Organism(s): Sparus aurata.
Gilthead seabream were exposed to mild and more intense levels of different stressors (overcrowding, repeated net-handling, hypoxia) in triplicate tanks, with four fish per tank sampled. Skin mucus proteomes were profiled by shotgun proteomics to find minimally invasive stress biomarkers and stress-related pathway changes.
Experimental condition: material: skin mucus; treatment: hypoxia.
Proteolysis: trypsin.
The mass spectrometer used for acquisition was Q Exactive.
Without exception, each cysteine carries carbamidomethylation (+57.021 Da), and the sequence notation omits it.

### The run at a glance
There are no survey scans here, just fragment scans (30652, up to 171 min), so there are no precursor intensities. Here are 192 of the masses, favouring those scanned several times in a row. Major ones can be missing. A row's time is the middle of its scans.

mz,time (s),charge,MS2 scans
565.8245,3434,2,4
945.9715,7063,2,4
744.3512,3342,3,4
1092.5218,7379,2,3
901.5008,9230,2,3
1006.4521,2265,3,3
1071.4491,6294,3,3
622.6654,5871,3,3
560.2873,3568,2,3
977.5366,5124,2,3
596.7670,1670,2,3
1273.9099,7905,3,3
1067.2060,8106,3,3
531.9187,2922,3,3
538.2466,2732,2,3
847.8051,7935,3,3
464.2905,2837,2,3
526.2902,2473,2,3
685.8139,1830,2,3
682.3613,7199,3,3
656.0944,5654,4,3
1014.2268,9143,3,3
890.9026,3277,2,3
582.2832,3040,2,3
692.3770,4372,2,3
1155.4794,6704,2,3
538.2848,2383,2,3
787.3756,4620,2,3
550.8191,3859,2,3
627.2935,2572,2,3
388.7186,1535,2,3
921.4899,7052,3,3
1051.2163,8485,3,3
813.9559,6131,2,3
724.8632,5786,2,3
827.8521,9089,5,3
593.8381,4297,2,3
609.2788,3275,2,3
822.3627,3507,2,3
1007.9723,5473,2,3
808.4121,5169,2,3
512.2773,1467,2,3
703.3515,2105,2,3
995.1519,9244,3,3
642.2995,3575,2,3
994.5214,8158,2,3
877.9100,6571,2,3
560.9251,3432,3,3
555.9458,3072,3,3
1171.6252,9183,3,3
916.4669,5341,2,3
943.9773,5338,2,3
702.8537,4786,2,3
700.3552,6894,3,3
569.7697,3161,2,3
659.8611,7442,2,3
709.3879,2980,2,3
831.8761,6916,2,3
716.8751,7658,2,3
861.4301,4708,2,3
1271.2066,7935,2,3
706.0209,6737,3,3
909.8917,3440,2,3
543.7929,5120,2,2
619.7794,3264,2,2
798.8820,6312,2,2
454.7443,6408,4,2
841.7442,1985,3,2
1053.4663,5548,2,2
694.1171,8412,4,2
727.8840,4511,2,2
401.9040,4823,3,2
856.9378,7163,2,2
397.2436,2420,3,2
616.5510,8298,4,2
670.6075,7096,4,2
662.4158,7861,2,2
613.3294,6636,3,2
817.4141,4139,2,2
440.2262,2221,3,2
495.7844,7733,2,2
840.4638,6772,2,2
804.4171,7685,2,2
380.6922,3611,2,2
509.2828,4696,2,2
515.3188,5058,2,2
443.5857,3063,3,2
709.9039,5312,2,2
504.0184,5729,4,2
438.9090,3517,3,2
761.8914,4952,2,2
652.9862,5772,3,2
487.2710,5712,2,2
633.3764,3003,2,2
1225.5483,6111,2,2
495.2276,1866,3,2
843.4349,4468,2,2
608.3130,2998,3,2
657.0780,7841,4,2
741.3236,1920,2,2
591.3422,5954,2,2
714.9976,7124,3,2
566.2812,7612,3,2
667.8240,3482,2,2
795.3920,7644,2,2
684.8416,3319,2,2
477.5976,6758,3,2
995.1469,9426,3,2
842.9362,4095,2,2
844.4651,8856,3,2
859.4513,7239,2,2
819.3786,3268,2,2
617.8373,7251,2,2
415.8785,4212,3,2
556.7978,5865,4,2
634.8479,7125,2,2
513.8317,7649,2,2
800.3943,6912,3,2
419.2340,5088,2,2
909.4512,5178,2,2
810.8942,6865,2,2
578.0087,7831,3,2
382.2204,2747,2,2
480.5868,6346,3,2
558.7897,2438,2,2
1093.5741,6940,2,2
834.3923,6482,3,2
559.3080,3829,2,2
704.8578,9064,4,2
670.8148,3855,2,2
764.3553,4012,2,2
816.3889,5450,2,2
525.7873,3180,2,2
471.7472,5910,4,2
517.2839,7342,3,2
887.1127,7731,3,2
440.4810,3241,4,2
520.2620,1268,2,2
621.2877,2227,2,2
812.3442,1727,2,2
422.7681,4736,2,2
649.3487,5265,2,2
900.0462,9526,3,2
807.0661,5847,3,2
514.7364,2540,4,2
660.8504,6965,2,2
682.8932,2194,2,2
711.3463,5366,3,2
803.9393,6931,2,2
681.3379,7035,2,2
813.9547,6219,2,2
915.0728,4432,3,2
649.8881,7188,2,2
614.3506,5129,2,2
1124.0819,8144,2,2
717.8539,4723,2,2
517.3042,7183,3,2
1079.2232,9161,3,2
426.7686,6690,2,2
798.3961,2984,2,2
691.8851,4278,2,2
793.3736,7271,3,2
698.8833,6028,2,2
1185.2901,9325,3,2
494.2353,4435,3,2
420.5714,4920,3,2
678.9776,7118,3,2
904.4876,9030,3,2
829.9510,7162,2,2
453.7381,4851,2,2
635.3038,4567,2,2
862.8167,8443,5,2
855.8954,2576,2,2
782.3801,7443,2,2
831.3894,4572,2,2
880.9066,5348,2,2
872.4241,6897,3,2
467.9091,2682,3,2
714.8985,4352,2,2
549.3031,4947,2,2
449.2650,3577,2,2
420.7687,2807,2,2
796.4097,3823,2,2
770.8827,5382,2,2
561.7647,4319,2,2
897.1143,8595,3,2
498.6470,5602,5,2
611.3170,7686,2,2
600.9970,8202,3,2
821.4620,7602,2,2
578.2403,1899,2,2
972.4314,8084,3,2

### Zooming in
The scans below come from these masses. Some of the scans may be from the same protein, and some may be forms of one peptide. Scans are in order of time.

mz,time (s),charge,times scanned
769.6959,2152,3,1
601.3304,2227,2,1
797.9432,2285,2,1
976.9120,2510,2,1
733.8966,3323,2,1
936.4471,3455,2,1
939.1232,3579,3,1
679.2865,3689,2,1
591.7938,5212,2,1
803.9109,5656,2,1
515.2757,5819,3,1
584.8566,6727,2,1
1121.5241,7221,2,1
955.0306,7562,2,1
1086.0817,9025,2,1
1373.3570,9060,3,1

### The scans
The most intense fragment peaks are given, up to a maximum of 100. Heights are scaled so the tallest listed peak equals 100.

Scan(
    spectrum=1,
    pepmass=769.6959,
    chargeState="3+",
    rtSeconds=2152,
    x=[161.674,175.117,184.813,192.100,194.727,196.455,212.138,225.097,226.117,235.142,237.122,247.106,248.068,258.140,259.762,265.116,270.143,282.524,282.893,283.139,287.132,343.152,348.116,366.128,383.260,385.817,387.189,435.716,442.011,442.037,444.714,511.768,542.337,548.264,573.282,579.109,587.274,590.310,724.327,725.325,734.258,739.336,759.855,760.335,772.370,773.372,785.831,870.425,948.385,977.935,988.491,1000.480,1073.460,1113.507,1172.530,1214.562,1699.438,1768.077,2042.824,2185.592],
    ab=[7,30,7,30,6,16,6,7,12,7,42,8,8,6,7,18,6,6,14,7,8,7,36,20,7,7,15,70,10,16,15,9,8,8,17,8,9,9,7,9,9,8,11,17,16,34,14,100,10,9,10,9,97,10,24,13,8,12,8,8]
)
Leading candidate: YTSSFAAHRATGGEPPQSAQDK selected as M+1 (90%)
From: Branchpoint-bridging protein (SF1, A0A671VE23)
Fragment assignments: 237.122 a2+; 247.106 b2-H2O+; 265.116 b2+; 287.132 QSA internal; 387.189 y7++; 435.716 y8++; 548.264 y5+; 773.372 y7+; 870.425 y8+; 1113.507 y11+; 1214.562 y12+

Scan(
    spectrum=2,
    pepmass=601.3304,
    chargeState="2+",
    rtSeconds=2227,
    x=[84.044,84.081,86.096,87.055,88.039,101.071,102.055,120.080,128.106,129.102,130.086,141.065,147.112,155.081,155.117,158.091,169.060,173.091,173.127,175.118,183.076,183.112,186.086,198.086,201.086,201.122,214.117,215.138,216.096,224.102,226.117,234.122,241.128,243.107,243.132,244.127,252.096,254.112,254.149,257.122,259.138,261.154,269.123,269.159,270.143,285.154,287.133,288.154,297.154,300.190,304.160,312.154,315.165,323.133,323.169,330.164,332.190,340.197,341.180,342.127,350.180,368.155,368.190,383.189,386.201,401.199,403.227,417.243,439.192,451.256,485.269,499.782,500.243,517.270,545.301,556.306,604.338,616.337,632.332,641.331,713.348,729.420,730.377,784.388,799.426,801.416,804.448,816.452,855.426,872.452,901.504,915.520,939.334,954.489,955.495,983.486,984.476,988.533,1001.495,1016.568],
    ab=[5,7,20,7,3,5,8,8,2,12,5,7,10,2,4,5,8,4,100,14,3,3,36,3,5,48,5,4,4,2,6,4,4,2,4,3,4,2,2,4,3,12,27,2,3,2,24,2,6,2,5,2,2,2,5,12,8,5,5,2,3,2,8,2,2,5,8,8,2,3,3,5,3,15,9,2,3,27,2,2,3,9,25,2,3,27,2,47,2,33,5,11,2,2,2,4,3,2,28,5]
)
Leading candidate: ANTVSLVNAANK (99%)
From: a variant or close relative of Thyroxine-binding globulin (LOC115581111, A0A671VW10)
Fragment assignments: 84.081 K-NH3 immonium; 86.096 L/I immonium; 87.055 N immonium; 129.102 y1-H2O+; 130.086 y1-NH3+; 147.112 y1+; 158.091 a2+; 169.060 b2-NH3+; 186.086 b2+; 244.127 y2-NH3+; 257.122 NAA internal; 259.138 a3+; 261.154 y2+; 269.123 b3-H2O+; 270.143 TVS-H2O internal; 285.154 VNA internal; 287.133 b3+; 288.154 TVS internal; 300.190 VSL internal; 315.165 y3-NH3+; 332.190 y3+; 368.190 b4-H2O+; 386.201 b4+; 403.227 y4+; 499.782 y10-H2O++; 500.243 y5-NH3+; 517.270 y5+; 616.337 y6+; 729.420 y7+; 799.426 b8+; 816.452 y8+; 915.520 y9+; 1016.568 y10+
Further peaks fit a co-eluting peptide: SLEAANAQLER, charge 2, m/z 601.31; its peaks: 175.118 y1+; 201.122 b2+; 304.160 y2+; 330.164 b3+; 401.199 b4+; 417.243 y3+; 545.301 y4+; 730.377 y6+; 801.416 y7+; 872.452 y8+; 1001.495 y9+

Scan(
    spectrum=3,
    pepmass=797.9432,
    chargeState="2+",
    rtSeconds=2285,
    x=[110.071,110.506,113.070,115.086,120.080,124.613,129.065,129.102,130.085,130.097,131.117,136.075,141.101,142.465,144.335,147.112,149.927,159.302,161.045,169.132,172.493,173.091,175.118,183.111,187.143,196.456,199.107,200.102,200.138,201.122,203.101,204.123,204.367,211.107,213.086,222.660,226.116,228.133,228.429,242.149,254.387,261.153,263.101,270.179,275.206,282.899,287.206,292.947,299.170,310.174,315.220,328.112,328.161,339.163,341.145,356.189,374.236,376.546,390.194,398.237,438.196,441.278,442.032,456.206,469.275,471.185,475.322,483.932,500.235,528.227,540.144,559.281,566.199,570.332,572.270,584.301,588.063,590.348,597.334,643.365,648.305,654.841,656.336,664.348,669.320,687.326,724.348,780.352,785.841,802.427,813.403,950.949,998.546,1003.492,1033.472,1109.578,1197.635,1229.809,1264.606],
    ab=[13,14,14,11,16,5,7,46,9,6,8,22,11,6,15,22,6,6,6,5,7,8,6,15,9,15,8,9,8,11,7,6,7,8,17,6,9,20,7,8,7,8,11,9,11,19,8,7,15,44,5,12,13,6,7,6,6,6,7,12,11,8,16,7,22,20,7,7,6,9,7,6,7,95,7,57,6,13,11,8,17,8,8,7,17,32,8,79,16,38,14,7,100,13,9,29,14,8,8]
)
Leading candidate: VGLQAQPVPDDTVKK (99%)
From: Ankyrin 3 (ANK3, A0A671XW42)
Fragment assignments: 129.102 a2+; 130.085 y1-NH3+; 147.112 y1+; 270.179 b3+; 275.206 y2+; 299.170 GLQ internal; 328.112 PDD internal; 328.161 QAQ internal; 398.237 b4+; 441.278 a5+; 469.275 b5+; 475.322 y4+; 528.227 PDDTV internal; 590.348 y5+; 597.334 b6+; 654.841 y12-NH3++; 802.427 y7+; 998.546 y9+; 1109.578 y10-NH3+; 1197.635 y11+

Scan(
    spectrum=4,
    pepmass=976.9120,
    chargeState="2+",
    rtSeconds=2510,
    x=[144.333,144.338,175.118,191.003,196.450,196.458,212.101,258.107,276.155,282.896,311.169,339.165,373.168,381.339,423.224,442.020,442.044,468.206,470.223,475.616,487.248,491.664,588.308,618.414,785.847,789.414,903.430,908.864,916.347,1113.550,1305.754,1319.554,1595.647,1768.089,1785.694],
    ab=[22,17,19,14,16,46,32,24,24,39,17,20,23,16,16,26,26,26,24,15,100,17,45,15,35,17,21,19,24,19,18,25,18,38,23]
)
Leading candidate: DLGSEEDLACPQGMMGSR (45%) / another sequence or form (55%)
From: DUF4592 domain-containing protein (cracdla, A0A671XKF0), if the peptide is right
Fragment assignments: 175.118 y1+; 373.168 b4+

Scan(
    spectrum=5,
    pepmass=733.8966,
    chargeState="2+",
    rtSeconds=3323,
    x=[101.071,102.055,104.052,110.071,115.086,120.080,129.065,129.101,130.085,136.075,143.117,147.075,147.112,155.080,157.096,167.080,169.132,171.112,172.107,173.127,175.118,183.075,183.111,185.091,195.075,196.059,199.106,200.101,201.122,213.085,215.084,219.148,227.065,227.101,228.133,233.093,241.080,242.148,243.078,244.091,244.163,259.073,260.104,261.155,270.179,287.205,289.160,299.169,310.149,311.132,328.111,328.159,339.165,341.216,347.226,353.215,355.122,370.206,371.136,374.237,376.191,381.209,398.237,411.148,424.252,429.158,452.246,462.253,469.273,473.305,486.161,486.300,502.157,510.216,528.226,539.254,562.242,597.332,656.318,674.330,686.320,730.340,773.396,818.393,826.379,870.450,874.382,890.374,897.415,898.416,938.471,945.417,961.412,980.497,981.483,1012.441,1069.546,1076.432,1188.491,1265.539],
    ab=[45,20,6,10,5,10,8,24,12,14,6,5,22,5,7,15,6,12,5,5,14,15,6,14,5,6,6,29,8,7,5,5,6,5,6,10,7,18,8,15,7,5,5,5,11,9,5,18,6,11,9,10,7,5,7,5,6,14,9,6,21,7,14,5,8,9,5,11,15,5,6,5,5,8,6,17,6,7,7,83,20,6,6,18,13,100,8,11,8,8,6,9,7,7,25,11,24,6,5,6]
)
Against scan 3, the neutral mass is about 128.09 Da lighter. The peaks in common include that scan's b3+, b4+, b5+, b6+ and y1+. Shifted by that mass: scan 3's y4+ to 347.226 (y3+ here), y5+ to 462.253 (y4+ here), y7+ to 674.330 (y6+ here), y9+ to 870.450 (y8+ here), y11+ to 1069.546 (y10+ here).
Leading candidate: VGLQAQPVPDDTVK (99%)
From: Ankyrin 3 (ANK3, A0A671XW42)
Fragment assignments: 101.071 Q immonium; 129.101 a2+; 130.085 y1-NH3+; 147.112 y1+; 157.096 b2+; 270.179 b3+; 299.169 GLQ internal; 328.111 PDD internal; 328.159 QAQ internal; 347.226 y3+; 370.206 GLQA internal; 381.209 b4-NH3+; 398.237 b4+; 429.158 PDDT internal; 452.246 b5-NH3+; 462.253 y4+; 469.273 b5+; 528.226 PDDTV internal; 597.332 b6+; 656.318 y6-H2O+; 674.330 y6+; 773.396 y7+; 870.450 y8+; 980.497 y9-H2O+; 981.483 y9-NH3+; 1069.546 y10+
Further peaks fit a co-eluting peptide: EMQDAGM(+15.99)FYSNR, charge 2, m/z 732.80; its peaks: 175.118 y1+; 289.160 y2+; 376.191 y3+; 539.254 y4+; 686.320 y5+; 890.374 y7+; 961.412 y8+; 1076.432 y9+

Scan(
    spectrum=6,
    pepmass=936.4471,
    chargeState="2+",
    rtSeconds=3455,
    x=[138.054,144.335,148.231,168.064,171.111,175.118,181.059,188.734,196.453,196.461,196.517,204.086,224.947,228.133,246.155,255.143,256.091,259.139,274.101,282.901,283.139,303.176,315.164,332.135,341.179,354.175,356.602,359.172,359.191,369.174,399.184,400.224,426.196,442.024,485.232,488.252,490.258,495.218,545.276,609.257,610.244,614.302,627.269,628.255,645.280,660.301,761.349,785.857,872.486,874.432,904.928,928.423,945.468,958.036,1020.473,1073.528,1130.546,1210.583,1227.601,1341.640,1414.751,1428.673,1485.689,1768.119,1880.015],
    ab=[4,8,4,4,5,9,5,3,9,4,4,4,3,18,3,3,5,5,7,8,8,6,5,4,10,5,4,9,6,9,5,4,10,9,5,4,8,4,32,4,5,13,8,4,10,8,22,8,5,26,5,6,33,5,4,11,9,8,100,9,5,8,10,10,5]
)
Leading candidate: ESGLGSNPGQALTDGNAGAR (99%)
From: KH and NYN domain containing (khnyn, A0A671VTX3)
Fragment assignments: 171.111 GL internal; 175.118 y1+; 228.133 GLG internal; 246.155 y2+; 256.091 b3-H2O+; 274.101 b3+; 283.139 PGQ internal; 303.176 y3+; 315.164 SGLG internal; 354.175 PGQA internal; 369.174 b4-H2O+; 426.196 b5-H2O+; 488.252 y5+; 545.276 y6+; 614.302 y13++; 627.269 b7-H2O+; 628.255 b7-NH3+; 645.280 b7+; 660.301 y7+; 761.349 y8+; 874.432 y9+; 945.468 y10+; 1073.528 y11+; 1130.546 y12+; 1210.583 y13-NH3+; 1227.601 y13+; 1341.640 y14+; 1428.673 y15+; 1485.689 y16+

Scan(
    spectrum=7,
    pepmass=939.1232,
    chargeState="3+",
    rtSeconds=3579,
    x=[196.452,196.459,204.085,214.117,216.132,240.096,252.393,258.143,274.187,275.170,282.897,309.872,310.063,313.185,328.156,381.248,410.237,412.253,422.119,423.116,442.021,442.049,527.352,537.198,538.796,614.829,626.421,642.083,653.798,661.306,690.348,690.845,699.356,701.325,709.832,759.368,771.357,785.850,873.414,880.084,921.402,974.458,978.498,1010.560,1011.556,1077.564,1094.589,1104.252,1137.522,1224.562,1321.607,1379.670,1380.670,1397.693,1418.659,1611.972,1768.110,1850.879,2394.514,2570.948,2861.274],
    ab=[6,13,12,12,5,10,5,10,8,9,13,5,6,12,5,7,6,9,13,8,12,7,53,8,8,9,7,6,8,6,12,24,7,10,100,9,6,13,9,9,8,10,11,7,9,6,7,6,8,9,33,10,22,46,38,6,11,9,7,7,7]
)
Leading candidate: QQAETRPLAVTSDPPSYTNGGGGQEVR (90%)
From: Signal transducing adaptor molecule (SH3 domain and ITAM motif) 2 (STAM2, A0A671X2G9)
Fragment assignments: 240.096 b2-NH3+; 274.187 y2+; 328.156 b3+; 381.248 PLAV internal; 538.796 b10-H2O++; 661.306 y13++; 690.348 b13-H2O++; 699.356 b13++; 701.325 y14-NH3++; 709.832 y14++; 759.368 y8+; 873.414 y9+; 974.458 y10+; 978.498 b9-NH3+; 1077.564 b10-NH3+; 1094.589 b10+; 1137.522 y11+; 1224.562 y12+; 1321.607 y13+; 1380.670 b13-NH3+; 1397.693 b13+; 1418.659 y14+

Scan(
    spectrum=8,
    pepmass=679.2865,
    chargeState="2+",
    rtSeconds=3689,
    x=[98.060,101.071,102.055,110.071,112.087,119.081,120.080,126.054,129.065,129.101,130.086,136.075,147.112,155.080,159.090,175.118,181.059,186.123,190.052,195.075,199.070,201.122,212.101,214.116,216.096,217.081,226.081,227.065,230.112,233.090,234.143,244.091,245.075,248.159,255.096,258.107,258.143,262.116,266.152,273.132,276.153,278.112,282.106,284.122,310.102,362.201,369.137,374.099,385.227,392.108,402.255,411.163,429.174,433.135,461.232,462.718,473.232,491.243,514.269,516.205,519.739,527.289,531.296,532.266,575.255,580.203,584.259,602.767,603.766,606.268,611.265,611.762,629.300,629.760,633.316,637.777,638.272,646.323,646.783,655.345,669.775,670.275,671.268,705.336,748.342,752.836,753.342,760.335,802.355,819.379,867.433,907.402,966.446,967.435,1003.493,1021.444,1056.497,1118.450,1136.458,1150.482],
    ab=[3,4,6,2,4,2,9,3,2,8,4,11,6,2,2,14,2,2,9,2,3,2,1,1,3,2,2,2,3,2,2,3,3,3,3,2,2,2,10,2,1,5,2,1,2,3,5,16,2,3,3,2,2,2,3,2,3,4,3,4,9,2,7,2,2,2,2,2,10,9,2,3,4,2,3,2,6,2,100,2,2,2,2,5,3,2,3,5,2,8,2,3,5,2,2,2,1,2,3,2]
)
Leading candidate: EDM(+15.99)FNVDENTK (90%)
From: Thyroxine-binding globulin (LOC115581111, A0A671VW10)
Fragment assignments: 102.055 a1+; 120.080 F immonium; 129.101 y1-H2O+; 130.086 y1-NH3+; 147.112 y1+; 217.081 a2+; 227.065 b2-H2O+; 245.075 b2+; 248.159 y2+; 362.201 y3+; 374.099 b3-H2O+; 392.108 b3+; 473.232 y4-H2O+; 491.243 y4+; 606.268 y5+; 670.275 precursor-H2O++; 705.336 y6+; 802.355 y7-NH3+; 819.379 y7+; 966.446 y8+

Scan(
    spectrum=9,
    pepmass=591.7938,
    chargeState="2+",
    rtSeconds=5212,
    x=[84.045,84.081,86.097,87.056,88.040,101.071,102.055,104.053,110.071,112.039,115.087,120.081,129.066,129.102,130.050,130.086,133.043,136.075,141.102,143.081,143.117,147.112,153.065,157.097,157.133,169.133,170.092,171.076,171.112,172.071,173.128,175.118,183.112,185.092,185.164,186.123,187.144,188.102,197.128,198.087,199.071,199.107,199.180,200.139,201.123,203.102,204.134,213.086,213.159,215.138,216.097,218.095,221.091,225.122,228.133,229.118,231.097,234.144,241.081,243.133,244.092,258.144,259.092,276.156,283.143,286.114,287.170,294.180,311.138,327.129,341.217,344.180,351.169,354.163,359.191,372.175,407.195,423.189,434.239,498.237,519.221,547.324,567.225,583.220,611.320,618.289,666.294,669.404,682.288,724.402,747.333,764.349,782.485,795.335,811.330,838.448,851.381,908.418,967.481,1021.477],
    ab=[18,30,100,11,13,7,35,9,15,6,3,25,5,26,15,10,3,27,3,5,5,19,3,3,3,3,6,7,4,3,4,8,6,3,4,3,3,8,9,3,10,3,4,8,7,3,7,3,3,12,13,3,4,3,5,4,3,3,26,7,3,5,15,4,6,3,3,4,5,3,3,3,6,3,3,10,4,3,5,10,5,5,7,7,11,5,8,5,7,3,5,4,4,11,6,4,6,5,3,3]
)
Leading candidate: NTENILFM(+15.99)GK (99%)
From: Thyroxine-binding globulin (LOC115581111, A0A671VW10)
Fragment assignments: 84.045 E-H2O immonium; 84.081 K-NH3 immonium; 86.097 L/I immonium; 87.056 a1+; 102.055 E immonium; 104.053 M immonium; 120.081 F immonium; 129.102 y1-H2O+; 130.086 y1-NH3+; 147.112 y1+; 186.123 y2-H2O+; 188.102 a2+; 198.087 b2-H2O+; 199.071 b2-NH3+; 204.134 y2+; 216.097 b2+; 287.170 y3-CH4SO+; 327.129 b3-H2O+; 341.217 NIL internal; 351.169 y3+; 434.239 y4-CH4SO+; 498.237 y4+; 547.324 y5-CH4SO+; 611.320 y5+; 724.402 y6+; 838.448 y7+; 967.481 y8+

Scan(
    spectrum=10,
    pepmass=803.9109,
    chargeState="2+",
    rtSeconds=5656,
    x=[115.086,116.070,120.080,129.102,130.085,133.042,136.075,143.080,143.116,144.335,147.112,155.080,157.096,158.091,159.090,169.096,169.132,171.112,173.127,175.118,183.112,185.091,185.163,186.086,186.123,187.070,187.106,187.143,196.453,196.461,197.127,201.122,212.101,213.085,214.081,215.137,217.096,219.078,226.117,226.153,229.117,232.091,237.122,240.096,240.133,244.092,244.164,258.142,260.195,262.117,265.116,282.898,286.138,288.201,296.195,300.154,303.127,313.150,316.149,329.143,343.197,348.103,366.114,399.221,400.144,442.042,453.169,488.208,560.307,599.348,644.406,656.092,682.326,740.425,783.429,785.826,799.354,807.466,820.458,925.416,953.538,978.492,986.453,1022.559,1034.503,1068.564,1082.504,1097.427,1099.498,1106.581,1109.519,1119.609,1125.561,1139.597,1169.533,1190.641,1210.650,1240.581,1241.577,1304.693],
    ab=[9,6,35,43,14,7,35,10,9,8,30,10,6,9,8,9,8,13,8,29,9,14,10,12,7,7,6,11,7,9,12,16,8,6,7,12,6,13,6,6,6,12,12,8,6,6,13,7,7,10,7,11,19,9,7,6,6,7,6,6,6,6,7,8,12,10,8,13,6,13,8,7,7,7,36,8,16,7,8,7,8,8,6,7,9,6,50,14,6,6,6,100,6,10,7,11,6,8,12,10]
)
Leading candidate: SSGANAPSQYITAALR (99%)
From: Ubiquitin carboxyl-terminal hydrolase (USP14, A0A671Y160)
Fragment assignments: 136.075 Y immonium; 158.091 y1-NH3+; 175.118 y1+; 214.081 b3-H2O+; 232.091 b3+; 288.201 y2+; 303.127 b4+; 313.150 PSQ internal; 400.144 b5-NH3+; 488.208 b6+; 560.307 y10++; 644.406 y6+; 807.466 y7+; 1022.559 y9+; 1119.609 y10+; 1190.641 y11+; 1304.693 y12+

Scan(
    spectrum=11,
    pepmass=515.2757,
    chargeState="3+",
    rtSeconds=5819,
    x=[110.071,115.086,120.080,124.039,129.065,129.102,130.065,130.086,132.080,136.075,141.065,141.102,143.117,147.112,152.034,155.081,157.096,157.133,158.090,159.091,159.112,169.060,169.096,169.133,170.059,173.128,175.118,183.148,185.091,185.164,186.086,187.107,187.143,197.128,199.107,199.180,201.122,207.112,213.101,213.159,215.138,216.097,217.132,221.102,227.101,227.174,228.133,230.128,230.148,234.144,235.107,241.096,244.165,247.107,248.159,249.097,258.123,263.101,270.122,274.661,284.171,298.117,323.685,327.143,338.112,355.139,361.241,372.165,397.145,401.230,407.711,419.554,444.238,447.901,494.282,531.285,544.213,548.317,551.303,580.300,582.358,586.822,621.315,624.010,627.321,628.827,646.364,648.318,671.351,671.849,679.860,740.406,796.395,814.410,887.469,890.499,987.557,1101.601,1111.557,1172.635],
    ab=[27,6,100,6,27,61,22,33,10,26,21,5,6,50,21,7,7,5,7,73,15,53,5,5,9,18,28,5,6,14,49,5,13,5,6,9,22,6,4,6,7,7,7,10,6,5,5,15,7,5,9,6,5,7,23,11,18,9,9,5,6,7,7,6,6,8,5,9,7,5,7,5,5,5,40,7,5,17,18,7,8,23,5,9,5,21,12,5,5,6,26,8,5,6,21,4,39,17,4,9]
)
Leading candidate: GQWANPFRPELTK (90%)
From: a variant or close relative of Thyroxine-binding globulin (LOC115581111, A0A671VW10)
Fragment assignments: 120.080 F immonium; 129.102 y1-H2O+; 130.086 y1-NH3+; 147.112 y1+; 158.090 a2+; 159.091 W immonium; 169.060 b2-NH3+; 186.086 b2+; 187.143 LT-CO internal; 197.128 LT-H2O internal; 199.107 PE-CO internal; 215.138 LT internal; 227.101 PE internal; 230.128 WA-CO internal; 230.148 y2-H2O+; 248.159 y2+; 258.123 WA internal; 355.139 b3-NH3+; 361.241 y3+; 372.165 b3+; 401.230 PFR internal; 494.282 y8++; 551.303 y9++; 586.822 y10++; 627.321 PFRPE internal; 671.351 y11-NH3++; 671.849 y11-NH3++ isotope; 679.860 y11++; 740.406 PFRPEL internal; 890.499 y7+; 987.557 y8+; 1101.601 y9+; 1172.635 y10+

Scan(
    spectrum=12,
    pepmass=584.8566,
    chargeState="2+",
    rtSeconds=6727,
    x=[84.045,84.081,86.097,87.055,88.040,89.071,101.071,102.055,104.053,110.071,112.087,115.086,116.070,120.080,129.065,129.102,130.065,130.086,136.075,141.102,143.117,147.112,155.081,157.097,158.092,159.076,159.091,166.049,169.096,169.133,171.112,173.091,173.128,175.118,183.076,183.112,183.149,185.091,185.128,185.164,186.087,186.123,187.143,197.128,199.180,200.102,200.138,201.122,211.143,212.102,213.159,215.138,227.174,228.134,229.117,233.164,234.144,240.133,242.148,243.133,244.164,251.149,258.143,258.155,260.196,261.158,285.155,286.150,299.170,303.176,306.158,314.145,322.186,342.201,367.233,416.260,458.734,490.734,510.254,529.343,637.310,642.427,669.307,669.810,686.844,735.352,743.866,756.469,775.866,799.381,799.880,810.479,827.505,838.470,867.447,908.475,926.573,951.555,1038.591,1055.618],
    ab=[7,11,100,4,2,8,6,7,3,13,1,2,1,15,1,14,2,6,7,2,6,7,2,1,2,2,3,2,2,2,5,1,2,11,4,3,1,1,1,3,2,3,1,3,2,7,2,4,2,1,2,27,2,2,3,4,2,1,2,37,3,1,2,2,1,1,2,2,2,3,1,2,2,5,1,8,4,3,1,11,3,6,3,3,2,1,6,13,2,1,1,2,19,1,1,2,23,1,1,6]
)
Leading candidate: IEVANLLLQR (99%)
From: Ankyrin 3 (ANK3, A0A671XW42)
Fragment assignments: 84.045 E-H2O immonium; 86.097 L/I immonium; 87.055 N immonium; 101.071 Q immonium; 102.055 E immonium; 112.087 R-NH3 immonium; 143.117 VA-CO internal; 158.092 y1-NH3+; 171.112 VA internal; 175.118 y1+; 186.087 AN internal; 199.180 LL-CO internal; 200.138 NL-CO internal; 201.122 EV-CO internal; 215.138 a2+; 227.174 LL internal; 228.134 NL internal; 229.117 EV internal; 242.148 LQ internal; 243.133 b2+; 285.155 VAN internal; 286.150 y2-NH3+; 299.170 ANL internal; 303.176 y2+; 342.201 b3+; 416.260 y3+; 510.254 b5-NH3+; 529.343 y4+; 642.427 y5+; 756.469 y6+; 810.479 y7-NH3+; 827.505 y7+; 926.573 y8+; 1038.591 y9-NH3+; 1055.618 y9+

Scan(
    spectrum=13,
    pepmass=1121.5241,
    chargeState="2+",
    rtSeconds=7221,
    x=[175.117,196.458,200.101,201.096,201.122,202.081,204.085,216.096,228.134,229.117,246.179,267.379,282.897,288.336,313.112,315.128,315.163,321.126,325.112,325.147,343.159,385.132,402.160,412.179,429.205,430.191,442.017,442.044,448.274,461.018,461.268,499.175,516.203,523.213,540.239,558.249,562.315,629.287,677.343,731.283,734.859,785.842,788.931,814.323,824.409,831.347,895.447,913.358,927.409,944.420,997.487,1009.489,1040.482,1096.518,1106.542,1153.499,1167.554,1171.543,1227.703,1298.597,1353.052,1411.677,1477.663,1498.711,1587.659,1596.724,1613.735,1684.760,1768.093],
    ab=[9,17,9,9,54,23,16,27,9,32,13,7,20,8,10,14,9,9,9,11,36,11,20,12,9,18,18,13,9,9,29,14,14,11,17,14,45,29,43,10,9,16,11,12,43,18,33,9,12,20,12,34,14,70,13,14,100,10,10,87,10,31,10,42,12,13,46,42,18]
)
Leading candidate: DLNSQADSLMASNAFDTSQVK (75%) / another sequence or form (25%)
Fragment assignments: 200.101 QA internal; 201.122 a2+; 202.081 NS internal; 216.096 SQ internal; 228.134 LN internal; 229.117 b2+; 246.179 y2+; 315.128 QAD internal; 315.163 a3+; 325.147 b3-H2O+; 343.159 b3+; 402.160 SQAD internal; 412.179 b4-H2O+; 430.191 b4+; 461.268 y4+; 540.239 b5-H2O+; 558.249 b5+; 562.315 y5+; 629.287 b6+; 677.343 y6+; 814.323 b8-NH3+; 824.409 y7+; 831.347 b8+; 895.447 y8+; 944.420 b9+; 1009.489 y9+; 1096.518 y10+; 1167.554 y11+; 1298.597 y12+; 1411.677 y13+; 1498.711 y14+; 1596.724 y15-NH3+; 1613.735 y15+; 1684.760 y16+

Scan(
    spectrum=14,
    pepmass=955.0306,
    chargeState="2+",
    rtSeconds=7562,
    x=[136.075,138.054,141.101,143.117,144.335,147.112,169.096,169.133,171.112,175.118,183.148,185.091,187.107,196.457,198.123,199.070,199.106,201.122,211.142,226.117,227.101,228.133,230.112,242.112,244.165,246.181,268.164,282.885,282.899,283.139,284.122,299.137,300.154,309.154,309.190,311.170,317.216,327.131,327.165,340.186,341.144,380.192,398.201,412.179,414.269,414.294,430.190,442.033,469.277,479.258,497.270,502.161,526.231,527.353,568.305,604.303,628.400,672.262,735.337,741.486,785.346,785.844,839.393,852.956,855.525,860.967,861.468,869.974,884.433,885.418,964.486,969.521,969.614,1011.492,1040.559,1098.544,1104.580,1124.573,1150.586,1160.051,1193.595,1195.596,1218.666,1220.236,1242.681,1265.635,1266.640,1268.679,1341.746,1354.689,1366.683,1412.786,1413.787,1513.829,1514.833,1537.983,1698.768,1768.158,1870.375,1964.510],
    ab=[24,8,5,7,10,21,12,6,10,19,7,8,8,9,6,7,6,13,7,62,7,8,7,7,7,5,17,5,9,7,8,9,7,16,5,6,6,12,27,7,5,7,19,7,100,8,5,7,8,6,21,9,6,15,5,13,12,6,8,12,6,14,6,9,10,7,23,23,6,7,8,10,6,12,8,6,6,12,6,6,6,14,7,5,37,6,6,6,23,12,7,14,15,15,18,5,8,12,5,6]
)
Leading candidate: GLPQTAVCNLNITLPAVK (99%)
From: Ankyrin 3 (ANK3, A0A671XW42)
Fragment assignments: 143.117 a2+; 147.112 y1+; 171.112 b2+; 246.181 y2+; 268.164 b3+; 309.154 PQT-H2O internal; 317.216 y3+; 327.165 PQT internal; 398.201 PQTA internal; 414.269 y4+; 469.277 a5+; 479.258 b5-H2O+; 497.270 b5+; 527.353 y5+; 568.305 b6+; 628.400 y6+; 741.486 y7+; 855.525 y8+; 860.967 y16-H2O++; 861.468 y16-NH3++; 869.974 y16++; 1242.681 y11+; 1341.746 y12+; 1412.786 y13+; 1413.787 y13+ isotope; 1513.829 y14+; 1514.833 y14+ isotope

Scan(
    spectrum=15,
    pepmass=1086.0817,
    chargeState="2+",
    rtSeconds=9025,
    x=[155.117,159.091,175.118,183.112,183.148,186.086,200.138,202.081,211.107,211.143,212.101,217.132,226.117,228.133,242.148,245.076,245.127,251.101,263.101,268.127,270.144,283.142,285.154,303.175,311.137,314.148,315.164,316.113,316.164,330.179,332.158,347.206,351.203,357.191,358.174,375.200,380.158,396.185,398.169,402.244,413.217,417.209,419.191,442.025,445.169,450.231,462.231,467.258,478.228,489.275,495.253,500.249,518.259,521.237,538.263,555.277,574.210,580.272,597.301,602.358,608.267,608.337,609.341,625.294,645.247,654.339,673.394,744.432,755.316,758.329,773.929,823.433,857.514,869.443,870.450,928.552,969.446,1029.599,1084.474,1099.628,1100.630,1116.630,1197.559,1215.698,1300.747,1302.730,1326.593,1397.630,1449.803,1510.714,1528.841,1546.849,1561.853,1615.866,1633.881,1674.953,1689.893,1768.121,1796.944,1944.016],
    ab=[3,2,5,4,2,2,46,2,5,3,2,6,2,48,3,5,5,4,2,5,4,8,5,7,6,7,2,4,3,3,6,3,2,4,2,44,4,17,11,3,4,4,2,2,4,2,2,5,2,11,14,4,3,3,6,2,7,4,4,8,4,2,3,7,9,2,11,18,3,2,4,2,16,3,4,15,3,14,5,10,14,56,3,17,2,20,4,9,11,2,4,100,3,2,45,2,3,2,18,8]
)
Leading candidate: NIFYSPFSVSTALAALSVGAR (99%)
From: Thyroxine-binding globulin (LOC115581111, A0A671VW10)
Fragment assignments: 175.118 y1+; 200.138 a2+; 211.107 b2-NH3+; 217.132 PF-CO internal; 228.133 b2+; 245.127 PF internal; 251.101 YS internal; 283.142 FY-CO internal; 303.175 y3+; 311.137 FY internal; 314.148 SPF-H2O internal; 315.164 SVGA internal; 332.158 SPF internal; 347.206 a3+; 357.191 b3-H2O+; 358.174 b3-NH3+; 375.200 b3+; 380.158 FYS-H2O internal; 398.169 FYS internal; 402.244 y4+; 419.191 SPFS internal; 489.275 y5+; 518.259 PFSVS internal; 521.237 b4-NH3+; 538.263 b4+; 597.301 a5+; 602.358 y6+; 608.267 b5-NH3+; 625.294 b5+; 673.394 y7+; 744.432 y8+; 773.929 y16++; 857.514 y9+; 928.552 y10+; 1029.599 y11+; 1116.630 y12+; 1215.698 y13+; 1302.730 y14+; 1449.803 y15+; 1528.841 y16-H2O+; 1546.849 y16+; 1615.866 y17-H2O+; 1633.881 y17+; 1796.944 y18+; 1944.016 y19+

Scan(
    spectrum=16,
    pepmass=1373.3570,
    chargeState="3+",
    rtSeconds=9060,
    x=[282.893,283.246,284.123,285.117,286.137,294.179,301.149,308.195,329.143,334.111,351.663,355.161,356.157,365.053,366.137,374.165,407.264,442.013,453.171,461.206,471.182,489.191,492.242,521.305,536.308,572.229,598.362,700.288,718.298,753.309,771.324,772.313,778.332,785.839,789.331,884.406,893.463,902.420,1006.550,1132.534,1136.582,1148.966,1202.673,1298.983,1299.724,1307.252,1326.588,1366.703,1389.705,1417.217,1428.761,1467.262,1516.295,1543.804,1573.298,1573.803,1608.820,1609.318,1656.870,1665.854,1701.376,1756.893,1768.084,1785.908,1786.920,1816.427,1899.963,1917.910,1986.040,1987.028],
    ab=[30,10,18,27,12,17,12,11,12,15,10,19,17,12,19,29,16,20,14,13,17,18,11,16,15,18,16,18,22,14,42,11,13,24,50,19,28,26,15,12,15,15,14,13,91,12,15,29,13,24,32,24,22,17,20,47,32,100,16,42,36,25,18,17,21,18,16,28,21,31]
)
Leading candidate: SGSAADTQAIADVVTYQLGFHSIELDEPPLVETAANLFK (90%)
From: Proteasome subunit beta (PSMB6, A0A671TWV3)
Fragment assignments: 285.117 b4-H2O+; 286.137 ADV internal; 294.179 y2+; 301.149 TQA internal; 308.195 PPL internal; 356.157 b5-H2O+; 374.165 b5+; 407.264 y3+; 471.182 b6-H2O+; 489.191 b6+; 492.242 VTYQ internal; 521.305 y4+; 536.308 PPLVE internal; 572.229 b7-H2O+; 700.288 b8-H2O+; 718.298 b8+; 771.324 b9-H2O+; 772.313 b9-NH3+; 789.331 b9+; 884.406 b10-H2O+; 893.463 y8+; 902.420 b10+; 1202.673 y11+; 1299.724 y12+; 1428.761 y13+; 1543.804 y14+; 1573.298 y28++; 1573.803 y28++ isotope; 1608.820 y29++; 1609.318 y29++ isotope; 1656.870 y15+; 1785.908 y16+; 1786.920 y16+ isotope; 1899.963 y35-NH3++; 1986.040 y18+; 1987.028 y18+ isotope

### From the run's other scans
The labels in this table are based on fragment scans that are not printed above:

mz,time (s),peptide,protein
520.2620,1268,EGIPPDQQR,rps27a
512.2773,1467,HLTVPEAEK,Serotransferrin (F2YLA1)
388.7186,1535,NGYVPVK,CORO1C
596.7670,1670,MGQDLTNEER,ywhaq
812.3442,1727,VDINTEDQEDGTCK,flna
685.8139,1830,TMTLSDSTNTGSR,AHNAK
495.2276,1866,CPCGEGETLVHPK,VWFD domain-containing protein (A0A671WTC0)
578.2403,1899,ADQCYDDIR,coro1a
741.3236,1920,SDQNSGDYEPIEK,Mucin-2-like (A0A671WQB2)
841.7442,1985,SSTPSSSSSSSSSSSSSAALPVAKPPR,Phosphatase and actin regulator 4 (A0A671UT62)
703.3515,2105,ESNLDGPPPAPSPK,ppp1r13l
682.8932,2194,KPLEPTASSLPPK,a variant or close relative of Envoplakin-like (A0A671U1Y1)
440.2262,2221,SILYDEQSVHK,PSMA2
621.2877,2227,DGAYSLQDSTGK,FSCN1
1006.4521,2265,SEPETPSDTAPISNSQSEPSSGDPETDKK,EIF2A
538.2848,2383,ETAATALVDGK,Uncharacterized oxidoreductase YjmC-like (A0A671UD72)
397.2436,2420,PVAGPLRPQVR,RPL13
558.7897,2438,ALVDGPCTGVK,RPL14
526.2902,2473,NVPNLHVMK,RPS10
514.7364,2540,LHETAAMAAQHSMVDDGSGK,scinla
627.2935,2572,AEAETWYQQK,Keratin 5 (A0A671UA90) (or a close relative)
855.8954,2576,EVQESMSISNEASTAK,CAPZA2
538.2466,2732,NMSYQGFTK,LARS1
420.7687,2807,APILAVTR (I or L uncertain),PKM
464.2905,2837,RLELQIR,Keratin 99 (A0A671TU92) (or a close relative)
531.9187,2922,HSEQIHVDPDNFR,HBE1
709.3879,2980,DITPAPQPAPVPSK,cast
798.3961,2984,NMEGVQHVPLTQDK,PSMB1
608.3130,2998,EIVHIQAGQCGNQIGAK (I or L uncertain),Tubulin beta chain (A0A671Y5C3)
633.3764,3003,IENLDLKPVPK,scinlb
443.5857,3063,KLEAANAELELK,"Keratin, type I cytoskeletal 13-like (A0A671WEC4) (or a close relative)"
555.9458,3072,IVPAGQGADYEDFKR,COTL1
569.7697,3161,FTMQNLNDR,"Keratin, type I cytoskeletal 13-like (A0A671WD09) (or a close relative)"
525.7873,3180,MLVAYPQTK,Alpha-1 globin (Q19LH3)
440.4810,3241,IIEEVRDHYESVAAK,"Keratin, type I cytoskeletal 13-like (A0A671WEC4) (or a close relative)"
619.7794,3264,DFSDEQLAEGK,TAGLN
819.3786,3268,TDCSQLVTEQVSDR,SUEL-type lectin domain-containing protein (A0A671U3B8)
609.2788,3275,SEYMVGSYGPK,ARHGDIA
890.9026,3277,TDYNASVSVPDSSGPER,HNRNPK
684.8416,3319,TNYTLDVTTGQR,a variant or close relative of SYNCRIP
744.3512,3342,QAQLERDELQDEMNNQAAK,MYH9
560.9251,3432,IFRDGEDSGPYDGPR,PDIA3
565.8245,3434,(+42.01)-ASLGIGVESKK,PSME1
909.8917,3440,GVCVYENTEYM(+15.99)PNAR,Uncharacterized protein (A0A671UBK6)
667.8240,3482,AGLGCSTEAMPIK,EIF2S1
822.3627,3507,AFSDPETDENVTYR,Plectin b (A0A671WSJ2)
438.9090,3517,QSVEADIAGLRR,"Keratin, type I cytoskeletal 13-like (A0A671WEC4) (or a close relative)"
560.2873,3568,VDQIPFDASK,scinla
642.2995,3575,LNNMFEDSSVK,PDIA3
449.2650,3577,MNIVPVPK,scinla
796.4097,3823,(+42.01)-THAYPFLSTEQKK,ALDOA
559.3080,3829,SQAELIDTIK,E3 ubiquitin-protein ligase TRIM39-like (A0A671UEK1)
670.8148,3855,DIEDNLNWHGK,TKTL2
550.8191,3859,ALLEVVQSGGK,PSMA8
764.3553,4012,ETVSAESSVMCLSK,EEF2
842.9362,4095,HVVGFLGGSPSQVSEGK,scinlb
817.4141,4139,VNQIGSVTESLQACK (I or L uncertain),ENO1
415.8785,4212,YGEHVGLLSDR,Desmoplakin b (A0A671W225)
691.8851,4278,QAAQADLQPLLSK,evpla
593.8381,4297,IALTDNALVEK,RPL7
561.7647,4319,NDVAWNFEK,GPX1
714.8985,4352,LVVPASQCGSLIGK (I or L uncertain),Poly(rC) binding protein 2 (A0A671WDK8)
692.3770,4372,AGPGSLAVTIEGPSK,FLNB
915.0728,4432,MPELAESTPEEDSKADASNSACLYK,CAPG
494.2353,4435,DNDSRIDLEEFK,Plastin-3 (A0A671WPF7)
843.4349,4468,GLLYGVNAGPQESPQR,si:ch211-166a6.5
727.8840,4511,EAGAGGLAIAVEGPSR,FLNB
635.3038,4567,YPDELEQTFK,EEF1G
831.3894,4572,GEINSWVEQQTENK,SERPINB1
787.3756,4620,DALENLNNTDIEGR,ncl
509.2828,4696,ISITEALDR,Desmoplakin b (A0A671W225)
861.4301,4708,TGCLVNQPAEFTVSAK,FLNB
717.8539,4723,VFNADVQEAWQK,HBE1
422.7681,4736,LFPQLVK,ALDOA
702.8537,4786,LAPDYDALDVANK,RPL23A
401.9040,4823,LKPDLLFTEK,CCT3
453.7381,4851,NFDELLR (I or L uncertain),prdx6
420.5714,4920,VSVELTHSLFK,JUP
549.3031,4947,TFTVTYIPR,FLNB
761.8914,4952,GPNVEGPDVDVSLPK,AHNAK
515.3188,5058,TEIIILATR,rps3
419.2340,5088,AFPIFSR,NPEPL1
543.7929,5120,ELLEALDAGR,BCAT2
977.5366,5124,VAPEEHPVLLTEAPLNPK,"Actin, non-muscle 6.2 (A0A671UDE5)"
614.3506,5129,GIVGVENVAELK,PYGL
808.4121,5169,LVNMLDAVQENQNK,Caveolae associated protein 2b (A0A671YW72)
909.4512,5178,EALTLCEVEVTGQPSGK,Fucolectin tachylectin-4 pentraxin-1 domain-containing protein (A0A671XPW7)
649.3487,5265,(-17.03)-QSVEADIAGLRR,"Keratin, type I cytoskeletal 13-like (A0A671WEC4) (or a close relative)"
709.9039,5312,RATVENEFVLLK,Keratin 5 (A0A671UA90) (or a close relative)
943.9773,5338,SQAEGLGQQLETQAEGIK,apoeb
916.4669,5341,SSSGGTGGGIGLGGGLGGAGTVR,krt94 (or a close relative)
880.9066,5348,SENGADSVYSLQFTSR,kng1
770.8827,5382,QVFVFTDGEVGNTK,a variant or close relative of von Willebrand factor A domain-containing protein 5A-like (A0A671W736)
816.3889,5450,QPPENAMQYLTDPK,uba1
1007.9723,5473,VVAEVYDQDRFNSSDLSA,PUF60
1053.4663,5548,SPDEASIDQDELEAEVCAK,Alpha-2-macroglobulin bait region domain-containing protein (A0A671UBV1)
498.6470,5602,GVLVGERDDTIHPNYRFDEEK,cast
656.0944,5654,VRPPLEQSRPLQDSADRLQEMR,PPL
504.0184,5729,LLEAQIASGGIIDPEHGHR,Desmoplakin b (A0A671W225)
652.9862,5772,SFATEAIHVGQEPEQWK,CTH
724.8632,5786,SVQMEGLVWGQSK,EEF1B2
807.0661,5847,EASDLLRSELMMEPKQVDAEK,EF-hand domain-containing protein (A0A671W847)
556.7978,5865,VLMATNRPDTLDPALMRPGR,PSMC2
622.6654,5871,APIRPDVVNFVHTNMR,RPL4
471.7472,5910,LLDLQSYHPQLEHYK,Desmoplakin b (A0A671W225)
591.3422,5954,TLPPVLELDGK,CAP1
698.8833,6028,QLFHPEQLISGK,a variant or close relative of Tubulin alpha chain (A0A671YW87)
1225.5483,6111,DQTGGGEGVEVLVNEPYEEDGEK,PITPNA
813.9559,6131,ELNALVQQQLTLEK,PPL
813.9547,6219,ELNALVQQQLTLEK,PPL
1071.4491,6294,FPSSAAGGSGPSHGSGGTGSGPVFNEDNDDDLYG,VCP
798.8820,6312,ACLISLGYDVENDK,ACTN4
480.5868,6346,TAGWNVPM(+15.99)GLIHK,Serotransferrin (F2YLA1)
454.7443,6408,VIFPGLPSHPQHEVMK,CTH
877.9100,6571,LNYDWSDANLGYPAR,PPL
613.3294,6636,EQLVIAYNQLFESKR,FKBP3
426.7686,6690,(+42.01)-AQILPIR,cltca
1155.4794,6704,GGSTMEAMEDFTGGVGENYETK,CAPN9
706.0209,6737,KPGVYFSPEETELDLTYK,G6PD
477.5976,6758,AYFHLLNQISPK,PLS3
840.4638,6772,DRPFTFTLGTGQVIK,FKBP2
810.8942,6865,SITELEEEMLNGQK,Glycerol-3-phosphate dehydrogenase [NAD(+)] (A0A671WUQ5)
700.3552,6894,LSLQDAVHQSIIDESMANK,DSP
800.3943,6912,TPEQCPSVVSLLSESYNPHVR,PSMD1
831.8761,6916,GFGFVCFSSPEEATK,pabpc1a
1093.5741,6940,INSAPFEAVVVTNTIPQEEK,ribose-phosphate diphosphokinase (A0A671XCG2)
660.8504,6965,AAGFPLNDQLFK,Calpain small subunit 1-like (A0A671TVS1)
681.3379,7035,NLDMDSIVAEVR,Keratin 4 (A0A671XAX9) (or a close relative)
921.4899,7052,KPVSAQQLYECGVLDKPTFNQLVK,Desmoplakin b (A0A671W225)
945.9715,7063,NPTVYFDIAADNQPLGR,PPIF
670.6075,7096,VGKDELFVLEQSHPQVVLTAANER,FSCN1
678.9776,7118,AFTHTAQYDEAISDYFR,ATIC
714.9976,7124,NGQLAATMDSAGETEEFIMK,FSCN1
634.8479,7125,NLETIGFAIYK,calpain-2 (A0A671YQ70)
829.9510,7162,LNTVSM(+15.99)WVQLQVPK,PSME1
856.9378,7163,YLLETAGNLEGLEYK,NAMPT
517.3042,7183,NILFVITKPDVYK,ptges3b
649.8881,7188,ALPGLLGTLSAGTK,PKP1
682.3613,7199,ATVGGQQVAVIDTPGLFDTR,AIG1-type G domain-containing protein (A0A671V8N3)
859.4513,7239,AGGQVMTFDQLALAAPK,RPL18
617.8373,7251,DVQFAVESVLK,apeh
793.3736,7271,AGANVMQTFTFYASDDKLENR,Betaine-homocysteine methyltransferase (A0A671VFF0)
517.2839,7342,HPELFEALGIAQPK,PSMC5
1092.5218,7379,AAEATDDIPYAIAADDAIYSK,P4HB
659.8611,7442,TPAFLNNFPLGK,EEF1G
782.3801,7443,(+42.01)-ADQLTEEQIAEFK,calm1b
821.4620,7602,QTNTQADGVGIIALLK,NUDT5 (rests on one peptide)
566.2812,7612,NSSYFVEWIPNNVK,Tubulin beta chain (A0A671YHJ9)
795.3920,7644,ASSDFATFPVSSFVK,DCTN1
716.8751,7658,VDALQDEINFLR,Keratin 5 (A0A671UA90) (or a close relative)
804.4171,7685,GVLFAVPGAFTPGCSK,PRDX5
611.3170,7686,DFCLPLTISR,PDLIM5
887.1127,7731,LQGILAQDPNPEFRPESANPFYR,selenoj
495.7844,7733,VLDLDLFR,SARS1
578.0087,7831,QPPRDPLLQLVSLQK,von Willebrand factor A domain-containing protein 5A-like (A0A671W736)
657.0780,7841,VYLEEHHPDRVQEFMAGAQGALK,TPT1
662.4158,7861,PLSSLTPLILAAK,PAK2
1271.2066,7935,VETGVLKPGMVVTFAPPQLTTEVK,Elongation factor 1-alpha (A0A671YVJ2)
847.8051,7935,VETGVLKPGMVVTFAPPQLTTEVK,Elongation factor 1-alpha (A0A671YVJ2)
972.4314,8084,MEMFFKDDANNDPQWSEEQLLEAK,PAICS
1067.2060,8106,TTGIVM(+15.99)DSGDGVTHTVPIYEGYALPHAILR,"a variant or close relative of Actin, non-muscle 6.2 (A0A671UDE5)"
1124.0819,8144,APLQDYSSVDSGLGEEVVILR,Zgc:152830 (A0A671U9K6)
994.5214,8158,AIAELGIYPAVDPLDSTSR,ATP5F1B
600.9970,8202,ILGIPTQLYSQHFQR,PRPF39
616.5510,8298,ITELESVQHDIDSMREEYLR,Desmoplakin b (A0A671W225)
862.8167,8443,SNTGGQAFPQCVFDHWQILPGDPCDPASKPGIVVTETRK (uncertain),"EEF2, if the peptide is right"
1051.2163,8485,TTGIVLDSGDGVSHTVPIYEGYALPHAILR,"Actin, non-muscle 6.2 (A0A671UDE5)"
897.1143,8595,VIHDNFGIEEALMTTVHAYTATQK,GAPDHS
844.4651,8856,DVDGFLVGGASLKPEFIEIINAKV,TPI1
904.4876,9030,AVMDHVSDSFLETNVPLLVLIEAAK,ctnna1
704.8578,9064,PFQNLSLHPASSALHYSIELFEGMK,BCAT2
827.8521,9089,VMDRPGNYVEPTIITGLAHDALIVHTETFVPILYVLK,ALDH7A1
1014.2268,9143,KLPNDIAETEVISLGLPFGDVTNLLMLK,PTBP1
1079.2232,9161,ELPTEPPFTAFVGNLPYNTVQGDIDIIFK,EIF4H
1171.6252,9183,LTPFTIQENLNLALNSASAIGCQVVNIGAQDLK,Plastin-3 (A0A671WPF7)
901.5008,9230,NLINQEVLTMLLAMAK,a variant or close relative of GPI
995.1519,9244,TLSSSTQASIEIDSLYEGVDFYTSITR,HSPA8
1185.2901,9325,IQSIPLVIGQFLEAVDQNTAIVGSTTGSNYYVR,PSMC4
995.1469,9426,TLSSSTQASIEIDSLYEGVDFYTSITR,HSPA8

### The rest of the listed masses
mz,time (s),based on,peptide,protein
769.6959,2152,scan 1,YTSSFAAHRATGGEPPQSAQDK selected as M+1,SF1
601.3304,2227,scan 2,ANTVSLVNAANK,a variant or close relative of Thyroxine-binding globulin (A0A671VW10)
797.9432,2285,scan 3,VGLQAQPVPDDTVKK,ANK3
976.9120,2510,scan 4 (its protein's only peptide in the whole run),DLGSEEDLACPQGMMGSR (only a guess),"cracdla, if the peptide is right (rests on one peptide)"
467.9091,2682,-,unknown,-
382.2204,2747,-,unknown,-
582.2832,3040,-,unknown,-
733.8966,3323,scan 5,VGLQAQPVPDDTVK,ANK3
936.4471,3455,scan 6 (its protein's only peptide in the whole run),ESGLGSNPGQALTDGNAGAR,khnyn (rests on one peptide)
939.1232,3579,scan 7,QQAETRPLAVTSDPPSYTNGGGGQEVR,STAM2
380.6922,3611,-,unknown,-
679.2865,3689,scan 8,EDM(+15.99)FNVDENTK,Thyroxine-binding globulin (A0A671VW10)
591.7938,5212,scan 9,NTENILFM(+15.99)GK,Thyroxine-binding globulin (A0A671VW10)
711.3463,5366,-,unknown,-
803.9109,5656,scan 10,SSGANAPSQYITAALR,USP14
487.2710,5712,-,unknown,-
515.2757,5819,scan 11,GQWANPFRPELTK,a variant or close relative of Thyroxine-binding globulin (A0A671VW10)
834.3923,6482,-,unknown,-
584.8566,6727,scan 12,IEVANLLLQR,ANK3
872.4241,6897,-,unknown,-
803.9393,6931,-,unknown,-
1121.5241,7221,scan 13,DLNSQADSLMASNAFDTSQVK (uncertain),-
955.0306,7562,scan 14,GLPQTAVCNLNITLPAVK,ANK3
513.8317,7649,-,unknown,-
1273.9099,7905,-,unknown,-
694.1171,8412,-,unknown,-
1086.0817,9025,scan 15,NIFYSPFSVSTALAALSVGAR,Thyroxine-binding globulin (A0A671VW10)
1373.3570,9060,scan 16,SGSAADTQAIADVVTYQLGFHSIELDEPPLVETAANLFK,PSMB6
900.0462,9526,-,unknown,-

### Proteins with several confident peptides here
- Scans 2, 8, 9, 11 and 15: 5 peptides of Thyroxine-binding globulin (LOC115581111, A0A671VW10) or of its close relatives.
- Scans 3, 5, 12 and 14: 4 peptides of Ankyrin 3 (ANK3, A0A671XW42). These scans cover residues 488-497, 1070-1084 and 1298-1315 of its 1521 residues.